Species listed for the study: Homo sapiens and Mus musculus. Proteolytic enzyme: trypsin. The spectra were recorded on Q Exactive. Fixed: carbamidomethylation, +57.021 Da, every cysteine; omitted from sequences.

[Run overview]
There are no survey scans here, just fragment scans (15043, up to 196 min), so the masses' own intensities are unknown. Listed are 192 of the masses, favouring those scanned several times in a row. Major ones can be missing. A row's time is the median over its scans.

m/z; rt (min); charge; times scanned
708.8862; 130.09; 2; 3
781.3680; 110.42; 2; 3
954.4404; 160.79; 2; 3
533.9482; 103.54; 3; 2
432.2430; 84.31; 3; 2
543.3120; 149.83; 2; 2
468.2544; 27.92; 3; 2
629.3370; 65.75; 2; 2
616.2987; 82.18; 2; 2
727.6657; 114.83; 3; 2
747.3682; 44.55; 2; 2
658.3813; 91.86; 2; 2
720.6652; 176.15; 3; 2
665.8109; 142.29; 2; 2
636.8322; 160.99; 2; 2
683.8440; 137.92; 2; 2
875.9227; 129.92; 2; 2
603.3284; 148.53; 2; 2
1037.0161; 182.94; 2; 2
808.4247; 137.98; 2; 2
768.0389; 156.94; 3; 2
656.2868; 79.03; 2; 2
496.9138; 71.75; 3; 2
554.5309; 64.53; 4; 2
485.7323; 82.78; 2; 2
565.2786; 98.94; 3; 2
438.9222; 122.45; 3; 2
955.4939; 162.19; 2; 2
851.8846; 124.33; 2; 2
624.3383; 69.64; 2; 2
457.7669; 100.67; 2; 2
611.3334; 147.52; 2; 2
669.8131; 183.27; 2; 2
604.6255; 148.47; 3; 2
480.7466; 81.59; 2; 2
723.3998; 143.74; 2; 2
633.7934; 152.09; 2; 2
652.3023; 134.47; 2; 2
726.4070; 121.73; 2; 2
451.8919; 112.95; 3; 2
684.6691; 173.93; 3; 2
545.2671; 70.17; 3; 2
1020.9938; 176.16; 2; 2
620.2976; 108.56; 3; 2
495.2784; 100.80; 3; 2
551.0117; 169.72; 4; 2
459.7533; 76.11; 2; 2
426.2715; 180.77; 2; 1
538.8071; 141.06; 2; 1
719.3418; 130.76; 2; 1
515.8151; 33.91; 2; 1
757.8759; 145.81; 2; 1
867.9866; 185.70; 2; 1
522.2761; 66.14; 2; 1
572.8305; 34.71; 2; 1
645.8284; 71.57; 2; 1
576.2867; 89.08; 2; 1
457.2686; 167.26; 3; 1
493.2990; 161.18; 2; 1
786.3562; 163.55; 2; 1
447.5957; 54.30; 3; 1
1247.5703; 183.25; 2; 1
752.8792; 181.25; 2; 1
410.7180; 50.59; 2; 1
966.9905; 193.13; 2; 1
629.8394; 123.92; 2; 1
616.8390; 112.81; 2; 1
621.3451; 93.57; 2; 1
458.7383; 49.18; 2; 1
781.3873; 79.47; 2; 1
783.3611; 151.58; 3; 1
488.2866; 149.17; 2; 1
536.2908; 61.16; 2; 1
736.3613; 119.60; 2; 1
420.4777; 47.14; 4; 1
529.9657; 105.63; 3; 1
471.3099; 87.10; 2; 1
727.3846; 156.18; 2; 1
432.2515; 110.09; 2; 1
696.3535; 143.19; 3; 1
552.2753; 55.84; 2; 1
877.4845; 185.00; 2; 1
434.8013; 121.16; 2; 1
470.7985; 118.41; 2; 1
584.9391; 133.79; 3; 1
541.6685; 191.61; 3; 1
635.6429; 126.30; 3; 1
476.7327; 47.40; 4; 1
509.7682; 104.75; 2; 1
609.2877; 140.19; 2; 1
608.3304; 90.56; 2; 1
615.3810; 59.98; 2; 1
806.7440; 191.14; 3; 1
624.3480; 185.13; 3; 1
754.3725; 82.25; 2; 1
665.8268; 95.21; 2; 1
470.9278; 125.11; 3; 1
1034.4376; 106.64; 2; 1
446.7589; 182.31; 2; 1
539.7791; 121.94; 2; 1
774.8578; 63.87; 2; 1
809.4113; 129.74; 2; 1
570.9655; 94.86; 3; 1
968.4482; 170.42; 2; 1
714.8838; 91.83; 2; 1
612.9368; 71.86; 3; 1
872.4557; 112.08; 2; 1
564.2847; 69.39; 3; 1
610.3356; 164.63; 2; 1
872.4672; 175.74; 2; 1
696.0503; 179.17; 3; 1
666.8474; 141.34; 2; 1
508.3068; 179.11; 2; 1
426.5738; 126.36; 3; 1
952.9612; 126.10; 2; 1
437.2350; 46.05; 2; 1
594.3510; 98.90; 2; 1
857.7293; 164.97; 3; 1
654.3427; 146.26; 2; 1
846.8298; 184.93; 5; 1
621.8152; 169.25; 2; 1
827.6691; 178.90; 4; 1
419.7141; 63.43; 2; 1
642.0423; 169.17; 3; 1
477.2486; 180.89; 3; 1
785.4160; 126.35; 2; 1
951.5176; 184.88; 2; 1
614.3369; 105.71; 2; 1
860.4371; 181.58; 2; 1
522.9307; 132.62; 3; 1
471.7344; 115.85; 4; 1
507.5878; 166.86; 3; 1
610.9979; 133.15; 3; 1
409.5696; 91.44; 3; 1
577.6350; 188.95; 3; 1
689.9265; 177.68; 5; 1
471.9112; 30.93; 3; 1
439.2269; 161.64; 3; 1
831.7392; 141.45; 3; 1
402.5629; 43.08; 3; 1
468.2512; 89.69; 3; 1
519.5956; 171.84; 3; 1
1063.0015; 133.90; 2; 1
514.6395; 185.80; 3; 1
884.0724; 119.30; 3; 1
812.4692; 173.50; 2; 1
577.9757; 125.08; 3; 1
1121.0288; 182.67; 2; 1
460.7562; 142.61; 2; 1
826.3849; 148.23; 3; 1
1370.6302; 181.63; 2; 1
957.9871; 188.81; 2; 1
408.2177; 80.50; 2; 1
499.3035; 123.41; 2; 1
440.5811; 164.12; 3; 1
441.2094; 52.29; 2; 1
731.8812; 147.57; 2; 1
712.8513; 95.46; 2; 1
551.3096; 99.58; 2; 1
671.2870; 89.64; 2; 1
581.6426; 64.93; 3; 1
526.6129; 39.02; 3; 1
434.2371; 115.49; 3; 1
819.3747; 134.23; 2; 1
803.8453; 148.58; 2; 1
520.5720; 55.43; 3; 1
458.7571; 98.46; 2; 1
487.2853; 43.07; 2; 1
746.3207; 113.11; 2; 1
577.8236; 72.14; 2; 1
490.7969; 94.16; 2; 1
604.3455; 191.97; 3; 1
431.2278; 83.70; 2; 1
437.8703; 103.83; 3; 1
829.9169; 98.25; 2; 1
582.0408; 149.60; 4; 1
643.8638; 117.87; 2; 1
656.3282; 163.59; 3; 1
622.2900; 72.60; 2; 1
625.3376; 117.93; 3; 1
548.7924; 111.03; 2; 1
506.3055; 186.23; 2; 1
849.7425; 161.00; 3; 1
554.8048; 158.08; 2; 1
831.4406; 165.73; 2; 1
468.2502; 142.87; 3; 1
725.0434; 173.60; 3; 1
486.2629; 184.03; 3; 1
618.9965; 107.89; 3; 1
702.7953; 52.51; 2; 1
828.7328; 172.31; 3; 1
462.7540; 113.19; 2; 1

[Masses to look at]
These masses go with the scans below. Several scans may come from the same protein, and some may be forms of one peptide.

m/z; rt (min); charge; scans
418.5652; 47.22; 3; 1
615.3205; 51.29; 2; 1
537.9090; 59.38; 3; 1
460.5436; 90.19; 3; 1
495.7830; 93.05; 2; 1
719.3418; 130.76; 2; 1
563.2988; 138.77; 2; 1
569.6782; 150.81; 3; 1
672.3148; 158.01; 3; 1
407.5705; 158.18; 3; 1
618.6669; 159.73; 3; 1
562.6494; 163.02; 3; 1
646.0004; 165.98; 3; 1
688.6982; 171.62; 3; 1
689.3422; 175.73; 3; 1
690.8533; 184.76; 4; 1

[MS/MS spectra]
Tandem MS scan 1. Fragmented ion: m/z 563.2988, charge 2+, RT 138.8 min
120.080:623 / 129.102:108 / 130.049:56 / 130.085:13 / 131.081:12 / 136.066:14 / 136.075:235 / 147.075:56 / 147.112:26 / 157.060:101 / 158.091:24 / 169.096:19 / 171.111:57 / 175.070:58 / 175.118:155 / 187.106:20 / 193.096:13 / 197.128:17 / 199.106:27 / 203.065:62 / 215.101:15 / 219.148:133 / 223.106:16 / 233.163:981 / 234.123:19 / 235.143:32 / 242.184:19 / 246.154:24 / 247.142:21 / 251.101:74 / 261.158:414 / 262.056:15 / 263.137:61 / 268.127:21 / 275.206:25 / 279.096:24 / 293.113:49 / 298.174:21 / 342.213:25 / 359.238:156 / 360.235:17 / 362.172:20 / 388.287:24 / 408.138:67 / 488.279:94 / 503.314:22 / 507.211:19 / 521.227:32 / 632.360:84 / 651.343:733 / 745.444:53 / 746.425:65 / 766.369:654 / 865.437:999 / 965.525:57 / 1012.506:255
Potential peptides:
1. FIAVGYVDNK | 55%
2. FIVAGYVDNK | 25%
Source protein: MHC class I-alpha (H2-D1, Q31149, Mus musculus), if the peptide is right
Explained peaks (first sequence): 120.080 F immonium, 129.102 y1-H2O, 130.085 y1-NH3, 136.075 Y immonium, 147.112 y1, 171.111 int AV, 187.106 int VD-CO, 215.101 int VD, 233.163 a2, 235.143 int YV-CO, 261.158 b2, 263.137 int YV, 488.279 b5, 651.343 b6, 865.437 b8

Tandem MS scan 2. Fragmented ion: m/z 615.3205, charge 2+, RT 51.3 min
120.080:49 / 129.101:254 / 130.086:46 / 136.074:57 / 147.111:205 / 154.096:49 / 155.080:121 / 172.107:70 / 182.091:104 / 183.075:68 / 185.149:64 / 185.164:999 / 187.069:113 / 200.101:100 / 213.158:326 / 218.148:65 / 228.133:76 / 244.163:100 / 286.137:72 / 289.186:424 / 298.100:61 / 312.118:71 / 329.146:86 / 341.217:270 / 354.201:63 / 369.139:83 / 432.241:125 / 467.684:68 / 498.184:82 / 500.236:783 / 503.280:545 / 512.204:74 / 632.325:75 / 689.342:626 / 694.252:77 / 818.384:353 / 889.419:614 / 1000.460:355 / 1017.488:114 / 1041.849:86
Potential peptides:
1. IVQAEGEAE(me)AAK | 90%
Source protein: Prohibitin-2 (PHB2, Q99623)
Explained peaks: 129.101 y1-H2O, 130.086 y1-NH3, 147.111 y1, 172.107 int QA-CO, 185.164 a2, 187.069 int EG, 200.101 int QA, 213.158 b2, 218.148 y2, 228.133 int VQ, 286.137 int AE(me)A, 289.186 y3, 329.146 int QAE, 341.217 b3, 432.241 y4, 500.236 y10-H2O^2, 503.280 y5, 632.325 y6, 689.342 y7, 818.384 y8, 889.419 y9, 1000.460 y10-NH3, 1017.488 y10

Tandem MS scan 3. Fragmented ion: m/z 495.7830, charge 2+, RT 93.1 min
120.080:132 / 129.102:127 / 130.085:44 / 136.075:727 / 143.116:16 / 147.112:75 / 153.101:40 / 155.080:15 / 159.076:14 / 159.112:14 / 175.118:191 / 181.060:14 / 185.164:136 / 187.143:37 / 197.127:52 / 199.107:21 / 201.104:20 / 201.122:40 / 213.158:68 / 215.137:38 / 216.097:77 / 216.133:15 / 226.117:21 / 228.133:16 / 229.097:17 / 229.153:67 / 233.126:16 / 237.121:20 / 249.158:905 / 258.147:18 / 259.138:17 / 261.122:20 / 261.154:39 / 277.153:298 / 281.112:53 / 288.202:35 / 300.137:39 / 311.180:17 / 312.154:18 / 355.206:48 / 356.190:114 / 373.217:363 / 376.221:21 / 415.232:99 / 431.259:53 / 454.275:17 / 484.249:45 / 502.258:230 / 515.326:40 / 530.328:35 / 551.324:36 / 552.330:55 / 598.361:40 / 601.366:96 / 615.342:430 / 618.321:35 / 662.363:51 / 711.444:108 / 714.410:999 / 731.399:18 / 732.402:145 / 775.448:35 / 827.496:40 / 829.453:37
Potential peptides:
1. YIVIEPTR | 99%
Source protein: Transmembrane protein 11, mitochondrial (TMEM11, P17152)
Explained peaks: 136.075 Y immonium, 175.118 y1, 185.164 int IV-CO, 199.107 int PT, 213.158 int IV, 249.158 a2, 259.138 y2-NH3, 277.153 b2, 355.206 y3-H2O, 356.190 y3-NH3, 373.217 y3, 376.221 b3, 484.249 y4-H2O, 502.258 y4, 615.342 y5, 714.410 y6, 827.496 y7

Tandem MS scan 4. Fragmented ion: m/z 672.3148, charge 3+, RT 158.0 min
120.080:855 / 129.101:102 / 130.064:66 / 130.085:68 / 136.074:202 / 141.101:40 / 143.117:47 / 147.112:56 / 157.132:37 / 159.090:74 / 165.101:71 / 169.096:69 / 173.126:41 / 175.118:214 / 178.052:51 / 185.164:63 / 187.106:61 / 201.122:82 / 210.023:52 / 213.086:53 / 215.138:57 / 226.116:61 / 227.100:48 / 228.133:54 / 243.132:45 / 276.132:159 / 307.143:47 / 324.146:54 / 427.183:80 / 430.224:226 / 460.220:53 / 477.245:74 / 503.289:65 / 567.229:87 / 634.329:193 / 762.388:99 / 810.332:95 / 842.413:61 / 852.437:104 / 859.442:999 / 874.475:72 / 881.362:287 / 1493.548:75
Potential peptides:
1. HWNEWGAFQPQMQSLR | 99%
Source protein: Beta-crystallin B1 (CRYBB1, P53674)
Explained peaks: 120.080 F immonium, 159.090 W immonium, 173.126 int SL-CO, 175.118 y1, 201.122 int SL, 226.116 int QP, 276.132 int FQ, 324.146 b2, 430.224 y7^2, 460.220 int MQSL, 503.289 y4, 567.229 b4, 634.329 y5, 762.388 y6, 810.332 b6, 842.413 y7-NH3, 859.442 y7, 881.362 b7

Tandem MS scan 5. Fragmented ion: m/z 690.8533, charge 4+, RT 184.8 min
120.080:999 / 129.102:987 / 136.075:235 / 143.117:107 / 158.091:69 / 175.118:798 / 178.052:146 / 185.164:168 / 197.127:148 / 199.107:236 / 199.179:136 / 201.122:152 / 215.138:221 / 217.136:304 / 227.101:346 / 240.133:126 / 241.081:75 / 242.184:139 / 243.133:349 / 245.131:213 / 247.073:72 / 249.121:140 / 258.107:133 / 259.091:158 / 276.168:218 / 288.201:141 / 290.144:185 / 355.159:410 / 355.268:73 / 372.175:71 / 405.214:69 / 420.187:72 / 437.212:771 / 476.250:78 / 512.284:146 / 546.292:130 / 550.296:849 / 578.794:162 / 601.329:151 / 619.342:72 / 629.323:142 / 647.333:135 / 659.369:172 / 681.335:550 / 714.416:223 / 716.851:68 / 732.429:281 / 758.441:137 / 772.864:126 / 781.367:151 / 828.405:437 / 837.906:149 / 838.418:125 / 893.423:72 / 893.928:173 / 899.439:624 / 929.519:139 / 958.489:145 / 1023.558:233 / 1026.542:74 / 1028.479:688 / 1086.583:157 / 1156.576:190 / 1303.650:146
Potential peptides:
1. IKIEFTPEQIEEFKEAFMLFDR | 98%
Source protein: Myosin light chain 3 (MYL3, P08590)
Explained peaks: 120.080 F immonium, 158.091 y1-NH3, 175.118 y1, 199.107 int TP, 215.138 int IE-CO, 217.136 int ML-CO, 227.101 int PE, 241.081 int EE-H2O, 242.184 b2, 243.133 int IE, 245.131 int ML, 249.121 int FT, 258.107 int EQ, 259.091 int EE, 276.168 int FK, 290.144 y2, 355.159 int PEQ, 355.268 b3, 372.175 int IEE, 405.214 int EFK, 420.187 y3-NH3, 437.212 y3, 476.250 int FKEA, 550.296 y4, 578.794 y9^2, 681.335 y5, 714.416 b6-H2O, 716.851 y11^2, 732.429 b6, 772.864 y12-NH3^2, 781.367 y12^2, 828.405 y6, 837.906 y13^2, 893.423 y14-NH3^2, 899.439 y7, 958.489 b16-NH3^2, 1028.479 y8, 1086.583 b9, 1156.576 y9, 1303.650 y10

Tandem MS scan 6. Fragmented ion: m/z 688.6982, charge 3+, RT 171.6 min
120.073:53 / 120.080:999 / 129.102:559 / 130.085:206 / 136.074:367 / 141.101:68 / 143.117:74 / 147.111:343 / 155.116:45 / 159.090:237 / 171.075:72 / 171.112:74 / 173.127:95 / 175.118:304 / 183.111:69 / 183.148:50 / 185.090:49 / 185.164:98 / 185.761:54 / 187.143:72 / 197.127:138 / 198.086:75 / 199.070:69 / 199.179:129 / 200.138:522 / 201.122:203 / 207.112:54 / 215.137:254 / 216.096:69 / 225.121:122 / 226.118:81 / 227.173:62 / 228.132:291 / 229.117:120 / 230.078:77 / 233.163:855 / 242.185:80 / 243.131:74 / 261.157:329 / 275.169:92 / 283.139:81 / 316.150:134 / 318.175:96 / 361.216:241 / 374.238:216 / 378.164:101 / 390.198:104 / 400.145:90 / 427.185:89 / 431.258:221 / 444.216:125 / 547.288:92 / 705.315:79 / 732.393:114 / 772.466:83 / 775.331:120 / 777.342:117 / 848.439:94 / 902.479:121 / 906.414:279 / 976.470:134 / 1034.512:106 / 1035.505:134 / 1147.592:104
Potential peptides:
1. LFEISDIVIKDSNTDVGAK | 90%
Source protein: Phenylalanine--tRNA ligase beta subunit (FARSB, Q9NSD9)
Explained peaks: 120.080 F immonium, 129.102 y1-H2O, 130.085 y1-NH3, 147.111 y1, 200.138 y2-H2O, 201.122 y2-NH3, 228.132 int VGA, 233.163 a2, 261.157 b2, 275.169 y3, 316.150 int ISD, 374.238 y4, 390.198 b3, 902.479 y17^2, 906.414 y9, 1034.512 y10, 1147.592 y11

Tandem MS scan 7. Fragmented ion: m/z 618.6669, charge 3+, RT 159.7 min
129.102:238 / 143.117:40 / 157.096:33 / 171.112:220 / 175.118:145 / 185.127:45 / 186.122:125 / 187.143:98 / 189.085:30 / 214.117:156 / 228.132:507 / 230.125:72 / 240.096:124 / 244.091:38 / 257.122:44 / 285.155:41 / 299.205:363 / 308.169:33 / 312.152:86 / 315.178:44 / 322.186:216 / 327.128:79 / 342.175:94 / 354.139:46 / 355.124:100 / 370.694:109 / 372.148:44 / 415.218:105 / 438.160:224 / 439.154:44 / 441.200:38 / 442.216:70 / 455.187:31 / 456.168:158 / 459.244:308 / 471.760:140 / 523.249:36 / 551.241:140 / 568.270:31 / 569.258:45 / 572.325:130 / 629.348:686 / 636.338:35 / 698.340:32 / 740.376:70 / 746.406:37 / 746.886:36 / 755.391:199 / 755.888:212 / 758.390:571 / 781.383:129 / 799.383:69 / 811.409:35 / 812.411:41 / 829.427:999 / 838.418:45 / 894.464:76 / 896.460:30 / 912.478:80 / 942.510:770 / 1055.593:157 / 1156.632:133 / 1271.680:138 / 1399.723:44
Potential peptides:
1. IGGVQQDTILAEGLHFR | 99%
Source protein: Prohibitin-2 (PHB2, Q99623)
Explained peaks: 129.102 int GV-CO, 143.117 a2, 157.096 int GV, 171.112 b2, 175.118 y1, 185.127 int LA, 214.117 int GGV, 228.132 b3, 230.125 y3^2, 244.091 int QD, 257.122 int QQ, 285.155 int GVQ, 308.169 int GLH, 315.178 y5^2, 322.186 y2, 342.175 int GGVQ, 370.694 y6-H2O^2, 372.148 int QQD, 415.218 y7^2, 442.216 y3-NH3, 459.244 y3, 471.760 y8^2, 572.325 y4, 629.348 y5, 636.338 y11^2, 698.340 b7, 740.376 y6-H2O, 755.391 y13-H2O^2, 755.888 y13-NH3^2, 758.390 y6, 781.383 b8-H2O, 799.383 b8, 811.409 y7-H2O, 829.427 y7, 894.464 b9-H2O, 912.478 b9, 942.510 y8, 1055.593 y9, 1156.632 y10, 1271.680 y11, 1399.723 y12

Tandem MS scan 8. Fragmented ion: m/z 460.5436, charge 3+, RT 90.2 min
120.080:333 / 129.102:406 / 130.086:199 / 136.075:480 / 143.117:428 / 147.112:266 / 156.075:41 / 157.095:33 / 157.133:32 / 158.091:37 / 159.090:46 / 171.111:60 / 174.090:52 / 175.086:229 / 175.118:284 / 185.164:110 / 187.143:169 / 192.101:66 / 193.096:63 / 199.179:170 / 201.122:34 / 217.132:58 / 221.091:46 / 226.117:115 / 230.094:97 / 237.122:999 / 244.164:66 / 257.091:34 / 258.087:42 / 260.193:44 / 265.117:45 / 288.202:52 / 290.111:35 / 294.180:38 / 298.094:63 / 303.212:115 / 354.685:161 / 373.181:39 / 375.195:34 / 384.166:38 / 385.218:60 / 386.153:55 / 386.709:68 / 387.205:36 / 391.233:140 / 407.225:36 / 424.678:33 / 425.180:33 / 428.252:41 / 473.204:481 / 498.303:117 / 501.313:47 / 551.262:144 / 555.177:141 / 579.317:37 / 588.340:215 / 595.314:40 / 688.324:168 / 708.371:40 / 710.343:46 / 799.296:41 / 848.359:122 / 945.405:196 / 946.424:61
Potential peptides:
1. TYGLPCHCPFK | 99%
Source protein: Ganglioside GM2 activator (GM2A, P17900)
Explained peaks: 120.080 F immonium, 129.102 y1-H2O, 130.086 y1-NH3, 136.075 Y immonium, 143.117 int GL-CO, 147.112 y1, 171.111 int GL, 193.096 int YG-CO, 221.091 int YG, 230.094 int PC-CO, 237.122 a2, 258.087 int PC, 265.117 b2, 294.180 y2, 298.094 int CH, 391.233 y3, 424.678 y6^2, 425.180 y6^2 iso1, 473.204 y7^2, 551.262 y4, 555.177 int PCHC, 688.324 y5, 799.296 int PCHCPF, 848.359 y6, 945.405 y7

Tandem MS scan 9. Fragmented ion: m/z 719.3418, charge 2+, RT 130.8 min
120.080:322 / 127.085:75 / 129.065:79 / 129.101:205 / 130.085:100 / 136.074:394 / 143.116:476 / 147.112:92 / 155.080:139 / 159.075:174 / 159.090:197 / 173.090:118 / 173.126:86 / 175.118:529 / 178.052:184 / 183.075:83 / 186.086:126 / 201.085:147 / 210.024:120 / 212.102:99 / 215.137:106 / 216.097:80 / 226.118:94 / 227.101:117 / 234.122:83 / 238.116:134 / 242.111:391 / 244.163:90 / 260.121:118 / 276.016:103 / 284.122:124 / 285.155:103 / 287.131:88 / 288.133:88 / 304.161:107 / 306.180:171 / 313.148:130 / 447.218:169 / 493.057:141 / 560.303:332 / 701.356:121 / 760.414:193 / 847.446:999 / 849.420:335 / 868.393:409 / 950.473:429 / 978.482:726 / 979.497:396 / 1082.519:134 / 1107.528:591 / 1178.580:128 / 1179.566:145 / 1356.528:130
Potential peptides:
1. TGTAEMSSILE(me)ER | 85%
Source protein: ATP synthase F(1) complex subunit alpha, mitochondrial (ATP5F1A, P25705)
Explained peaks: 155.080 int TA-H2O, 159.075 b2, 173.090 int TA, 175.118 y1, 183.075 int AE-H2O, 201.085 int AE, 242.111 b3-H2O, 260.121 b3, 287.131 y2-NH3, 304.161 y2, 313.148 b4-H2O, 447.218 y3, 560.303 y4, 760.414 y6, 847.446 y7, 978.482 y8, 1107.528 y9, 1178.580 y10

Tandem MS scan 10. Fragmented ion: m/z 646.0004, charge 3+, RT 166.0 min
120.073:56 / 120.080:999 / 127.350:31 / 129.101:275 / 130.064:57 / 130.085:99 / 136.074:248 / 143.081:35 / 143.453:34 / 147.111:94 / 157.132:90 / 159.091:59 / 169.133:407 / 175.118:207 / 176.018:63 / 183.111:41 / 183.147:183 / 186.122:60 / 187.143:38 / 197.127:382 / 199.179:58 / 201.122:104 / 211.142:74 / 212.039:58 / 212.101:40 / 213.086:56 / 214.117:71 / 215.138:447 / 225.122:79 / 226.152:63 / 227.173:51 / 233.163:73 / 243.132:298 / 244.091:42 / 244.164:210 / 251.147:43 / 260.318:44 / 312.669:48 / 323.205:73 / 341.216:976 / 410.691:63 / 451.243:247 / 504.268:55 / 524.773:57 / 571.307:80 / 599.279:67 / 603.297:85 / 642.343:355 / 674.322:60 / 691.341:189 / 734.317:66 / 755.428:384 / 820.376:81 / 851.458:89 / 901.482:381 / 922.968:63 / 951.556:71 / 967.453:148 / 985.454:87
Potential peptides:
1. QWHLEGSFPVLATEPPK | 90%
Source protein: Beta-crystallin B1 (CRYBB1, P53674)
Explained peaks: 120.080 F immonium, 129.101 y1-H2O, 130.085 y1-NH3, 147.111 y1, 159.091 W immonium, 169.133 int PV-CO, 197.127 int PV, 215.138 int LE-CO, 225.122 int LE-H2O, 226.152 y2-H2O, 243.132 int LE, 244.164 y2, 251.147 int HL, 312.669 y6-H2O^2, 323.205 y3-H2O, 341.216 y3, 410.691 b7-H2O^2, 571.307 y5, 642.343 y6, 734.317 b6-NH3, 755.428 y7, 820.376 b7-H2O, 951.556 y9, 967.453 b8-H2O, 985.454 b8

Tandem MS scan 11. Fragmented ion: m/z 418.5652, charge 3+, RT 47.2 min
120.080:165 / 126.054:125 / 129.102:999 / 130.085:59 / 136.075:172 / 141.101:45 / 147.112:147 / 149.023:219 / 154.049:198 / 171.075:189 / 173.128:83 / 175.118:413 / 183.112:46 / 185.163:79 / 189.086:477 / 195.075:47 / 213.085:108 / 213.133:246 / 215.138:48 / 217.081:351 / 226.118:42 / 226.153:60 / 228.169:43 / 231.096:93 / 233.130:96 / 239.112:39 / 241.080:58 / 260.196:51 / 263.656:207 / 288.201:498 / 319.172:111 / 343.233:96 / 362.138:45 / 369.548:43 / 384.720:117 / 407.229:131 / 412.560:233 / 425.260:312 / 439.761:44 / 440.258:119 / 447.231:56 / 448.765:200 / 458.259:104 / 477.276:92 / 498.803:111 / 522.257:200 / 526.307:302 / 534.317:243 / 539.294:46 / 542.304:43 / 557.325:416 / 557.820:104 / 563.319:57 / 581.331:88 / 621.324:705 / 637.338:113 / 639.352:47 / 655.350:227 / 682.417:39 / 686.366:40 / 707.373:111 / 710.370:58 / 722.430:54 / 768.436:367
Potential peptides:
1. EEVKLETHIR | 99%
Source protein: Insulin-like growth factor 2 mRNA-binding protein 1 (IGF2BP1, Q9NZI8)
Explained peaks: 175.118 y1, 213.133 y3^2, 231.096 a2, 241.080 b2-H2O, 263.656 y4^2, 288.201 y2, 319.172 y5-H2O^2, 384.720 y6^2, 412.560 precursor-H2O^3, 425.260 y3, 439.761 y7-H2O^2, 440.258 y7-NH3^2, 448.765 y7^2, 526.307 y4, 581.331 b5-H2O, 637.338 y5-H2O, 655.350 y5, 710.370 b6-H2O, 768.436 y6

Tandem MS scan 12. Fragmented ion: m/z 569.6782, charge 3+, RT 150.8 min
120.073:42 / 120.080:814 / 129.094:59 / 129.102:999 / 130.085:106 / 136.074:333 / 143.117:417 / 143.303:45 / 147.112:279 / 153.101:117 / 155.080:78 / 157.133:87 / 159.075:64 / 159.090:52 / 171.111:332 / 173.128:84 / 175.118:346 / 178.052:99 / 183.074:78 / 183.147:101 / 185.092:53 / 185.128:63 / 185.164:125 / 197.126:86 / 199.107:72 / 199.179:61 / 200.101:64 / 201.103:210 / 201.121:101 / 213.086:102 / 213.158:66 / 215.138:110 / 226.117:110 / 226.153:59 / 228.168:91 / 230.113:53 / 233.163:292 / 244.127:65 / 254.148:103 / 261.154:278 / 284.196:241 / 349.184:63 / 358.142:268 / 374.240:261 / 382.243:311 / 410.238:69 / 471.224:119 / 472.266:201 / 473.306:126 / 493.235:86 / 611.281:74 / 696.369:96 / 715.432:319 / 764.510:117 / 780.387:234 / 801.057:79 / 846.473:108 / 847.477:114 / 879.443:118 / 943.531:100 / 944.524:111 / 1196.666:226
Potential peptides:
1. VAIVKPGVPMEIVLNK | 99%
Source protein: Hypoxia up-regulated protein 1 (HYOU1, Q9Y4L1)
Explained peaks: 129.102 y1-H2O, 130.085 y1-NH3, 143.117 a2, 147.112 y1, 153.101 b2-H2O, 171.111 b2, 244.127 y2-NH3, 254.148 int PGV, 261.154 y2, 284.196 b3, 358.142 int PME, 374.240 y3, 382.243 int VKPG, 471.224 int PMEI, 472.266 y8^2, 473.306 y4, 611.281 int PGVPME, 715.432 y6, 846.473 y7, 847.477 y7 iso1, 943.531 y8, 1196.666 y11

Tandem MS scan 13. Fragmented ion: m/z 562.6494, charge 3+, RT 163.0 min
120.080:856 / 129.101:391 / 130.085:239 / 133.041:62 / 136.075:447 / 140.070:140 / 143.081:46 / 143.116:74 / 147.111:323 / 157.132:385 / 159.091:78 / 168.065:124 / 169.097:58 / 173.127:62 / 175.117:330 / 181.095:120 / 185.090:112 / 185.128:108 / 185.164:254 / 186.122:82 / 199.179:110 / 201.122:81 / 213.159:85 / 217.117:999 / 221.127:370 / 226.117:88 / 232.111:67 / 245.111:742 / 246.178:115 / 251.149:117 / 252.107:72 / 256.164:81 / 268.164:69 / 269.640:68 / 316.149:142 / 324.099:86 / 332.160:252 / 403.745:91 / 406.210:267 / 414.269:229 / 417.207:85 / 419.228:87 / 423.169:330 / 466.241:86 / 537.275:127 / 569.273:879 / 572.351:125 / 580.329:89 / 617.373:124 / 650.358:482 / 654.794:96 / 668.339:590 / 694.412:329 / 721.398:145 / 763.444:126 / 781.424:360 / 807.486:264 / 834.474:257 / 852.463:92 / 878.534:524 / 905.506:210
Potential peptides:
1. LHNTIALAALVYCVK | 99%
Source protein: Transmembrane protein 11, mitochondrial (TMEM11, P17152)
Explained peaks: 129.101 y1-H2O, 130.085 y1-NH3, 133.041 C(cam) immonium, 136.075 Y immonium, 147.111 y1, 246.178 y2, 251.149 b2, 256.164 int ALA, 406.210 y3, 423.169 int VYC, 466.241 b4, 569.273 y4, 650.358 b6, 668.339 y5, 763.444 b7, 781.424 y6, 834.474 b8, 852.463 y7, 905.506 b9

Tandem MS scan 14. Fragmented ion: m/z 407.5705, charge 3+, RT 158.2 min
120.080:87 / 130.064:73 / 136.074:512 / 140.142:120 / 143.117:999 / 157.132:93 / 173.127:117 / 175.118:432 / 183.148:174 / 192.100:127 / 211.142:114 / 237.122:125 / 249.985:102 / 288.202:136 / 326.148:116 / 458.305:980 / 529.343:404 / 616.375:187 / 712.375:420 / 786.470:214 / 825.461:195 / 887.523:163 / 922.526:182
Potential peptides:
1. GIYTGLSAGLLR | 99%
Source protein: Mitochondrial 2-oxoglutarate/malate carrier protein (SLC25A11, Q02978)
Explained peaks: 136.074 Y immonium, 143.117 a2, 175.118 y1, 288.202 y2, 458.305 y4, 529.343 y5, 616.375 y6, 786.470 y8, 887.523 y9

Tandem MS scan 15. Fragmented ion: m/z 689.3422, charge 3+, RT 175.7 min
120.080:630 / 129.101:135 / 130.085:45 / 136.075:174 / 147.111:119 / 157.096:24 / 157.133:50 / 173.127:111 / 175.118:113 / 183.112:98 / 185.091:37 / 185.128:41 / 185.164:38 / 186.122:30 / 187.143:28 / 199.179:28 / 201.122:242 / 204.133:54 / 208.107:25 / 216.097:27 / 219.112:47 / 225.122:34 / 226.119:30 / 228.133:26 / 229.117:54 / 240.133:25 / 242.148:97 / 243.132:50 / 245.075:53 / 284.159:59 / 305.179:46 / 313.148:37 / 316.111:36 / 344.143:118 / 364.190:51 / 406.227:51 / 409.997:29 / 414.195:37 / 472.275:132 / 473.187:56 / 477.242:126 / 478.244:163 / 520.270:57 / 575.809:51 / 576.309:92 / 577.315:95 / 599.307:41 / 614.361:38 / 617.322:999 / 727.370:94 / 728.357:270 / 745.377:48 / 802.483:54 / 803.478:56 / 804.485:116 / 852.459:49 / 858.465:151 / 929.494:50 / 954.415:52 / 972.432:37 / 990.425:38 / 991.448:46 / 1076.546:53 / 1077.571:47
Potential peptides:
1. VTTMDAELEFAIQPNTTGK | 99%
Source protein: Moesin (MSN, P26038) (or a close relative)
Explained peaks: 120.080 F immonium, 129.101 y1-H2O, 130.085 y1-NH3, 147.111 y1, 157.133 int AI-CO, 173.127 a2, 183.112 b2-H2O, 185.128 int AI, 186.122 y2-H2O, 201.122 b2, 204.133 y2, 216.097 int NT, 219.112 int FA, 225.122 int EL-H2O, 226.119 int QP, 242.148 int IQ, 243.132 int EL, 284.159 b3-H2O, 305.179 y3, 313.148 int PNT, 316.111 int DAE, 364.190 y7-H2O^2, 406.227 y4, 414.195 int PNTT, 520.270 y5, 599.307 y6-H2O, 617.322 y6, 727.370 y7-H2O, 728.357 y7-NH3, 745.377 y7, 858.465 y8, 929.494 y9, 972.432 b9-H2O, 990.425 b9

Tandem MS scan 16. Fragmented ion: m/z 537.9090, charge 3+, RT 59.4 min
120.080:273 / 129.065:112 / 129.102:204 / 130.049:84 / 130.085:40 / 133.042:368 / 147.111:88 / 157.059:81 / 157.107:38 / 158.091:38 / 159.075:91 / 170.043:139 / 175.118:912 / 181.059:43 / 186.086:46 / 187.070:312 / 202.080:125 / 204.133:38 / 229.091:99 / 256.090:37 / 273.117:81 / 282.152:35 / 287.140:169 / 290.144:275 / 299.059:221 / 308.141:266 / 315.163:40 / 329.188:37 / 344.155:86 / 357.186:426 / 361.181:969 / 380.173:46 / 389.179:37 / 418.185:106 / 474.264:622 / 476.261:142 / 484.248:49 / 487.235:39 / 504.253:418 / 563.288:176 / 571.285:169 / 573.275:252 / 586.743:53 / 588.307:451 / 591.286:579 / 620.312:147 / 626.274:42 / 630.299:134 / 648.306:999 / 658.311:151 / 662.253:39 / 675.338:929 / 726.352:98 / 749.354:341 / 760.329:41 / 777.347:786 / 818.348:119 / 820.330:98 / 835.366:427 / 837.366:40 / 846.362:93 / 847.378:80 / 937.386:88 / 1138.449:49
Potential peptides:
1. RAEFSGECSNLADR | 99%
Source protein: Beta-crystallin B1 (CRYBB1, P53674)
Explained peaks: 120.080 F immonium, 133.042 C(cam) immonium, 157.107 y1-H2O, 158.091 y1-NH3, 159.075 int GE-CO, 175.118 y1, 187.070 int GE, 202.080 int SN, 273.117 y2-NH3, 287.140 b5-H2O^2, 290.144 y2, 315.163 int SNL, 329.188 a3, 344.155 y3-NH3, 357.186 b3, 361.181 y3, 380.173 b7-H2O^2, 389.179 b7^2, 418.185 y7^2, 474.264 y4, 476.261 a4, 504.253 b4, 563.288 a5, 571.285 y5-NH3, 573.275 b5-H2O, 588.307 y5, 591.286 b5, 620.312 a6, 626.274 b11^2, 630.299 b6-H2O, 648.306 b6, 658.311 y6-NH3, 675.338 y6, 749.354 a7, 760.329 b7-NH3, 777.347 b7, 818.348 y7-NH3, 835.366 y7, 937.386 b8, 1138.449 b10

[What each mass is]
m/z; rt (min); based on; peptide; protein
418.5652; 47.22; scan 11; EEVKLETHIR; IGF2BP1
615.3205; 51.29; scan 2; IVQAEGEAE(me)AAK; PHB2
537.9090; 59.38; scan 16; RAEFSGECSNLADR; CRYBB1
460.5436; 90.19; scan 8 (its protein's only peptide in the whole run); TYGLPCHCPFK; GM2A (rests on one peptide)
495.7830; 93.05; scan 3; YIVIEPTR; TMEM11
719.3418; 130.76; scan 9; TGTAEMSSILE(me)ER; ATP5F1A
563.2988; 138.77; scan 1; FIAVGYVDNK (uncertain); H2-D1, if the peptide is right
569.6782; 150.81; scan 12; VAIVKPGVPMEIVLNK; HYOU1
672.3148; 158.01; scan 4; HWNEWGAFQPQMQSLR; CRYBB1
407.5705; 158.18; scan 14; GIYTGLSAGLLR; SLC25A11
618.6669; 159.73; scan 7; IGGVQQDTILAEGLHFR; PHB2
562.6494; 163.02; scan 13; LHNTIALAALVYCVK; TMEM11
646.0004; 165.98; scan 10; QWHLEGSFPVLATEPPK; CRYBB1
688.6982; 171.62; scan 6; LFEISDIVIKDSNTDVGAK; FARSB
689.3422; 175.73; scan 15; VTTMDAELEFAIQPNTTGK; MSN (or a close relative)
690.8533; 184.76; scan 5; IKIEFTPEQIEEFKEAFMLFDR; MYL3

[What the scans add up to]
- Scans 2 and 7: 2 peptides of Prohibitin-2 (PHB2, Q99623). These scans cover residues 55-71 and 225-236 of its 299 residues.
- Scans 3 and 13: 2 peptides of Transmembrane protein 11, mitochondrial (TMEM11, P17152). These scans cover residues 59-66 and 170-184 of its 192 residues.
- Scans 4, 10 and 16: 3 peptides of Beta-crystallin B1 (CRYBB1, P53674). These scans cover residues 73-86, 215-230 and 236-252 of its 252 residues.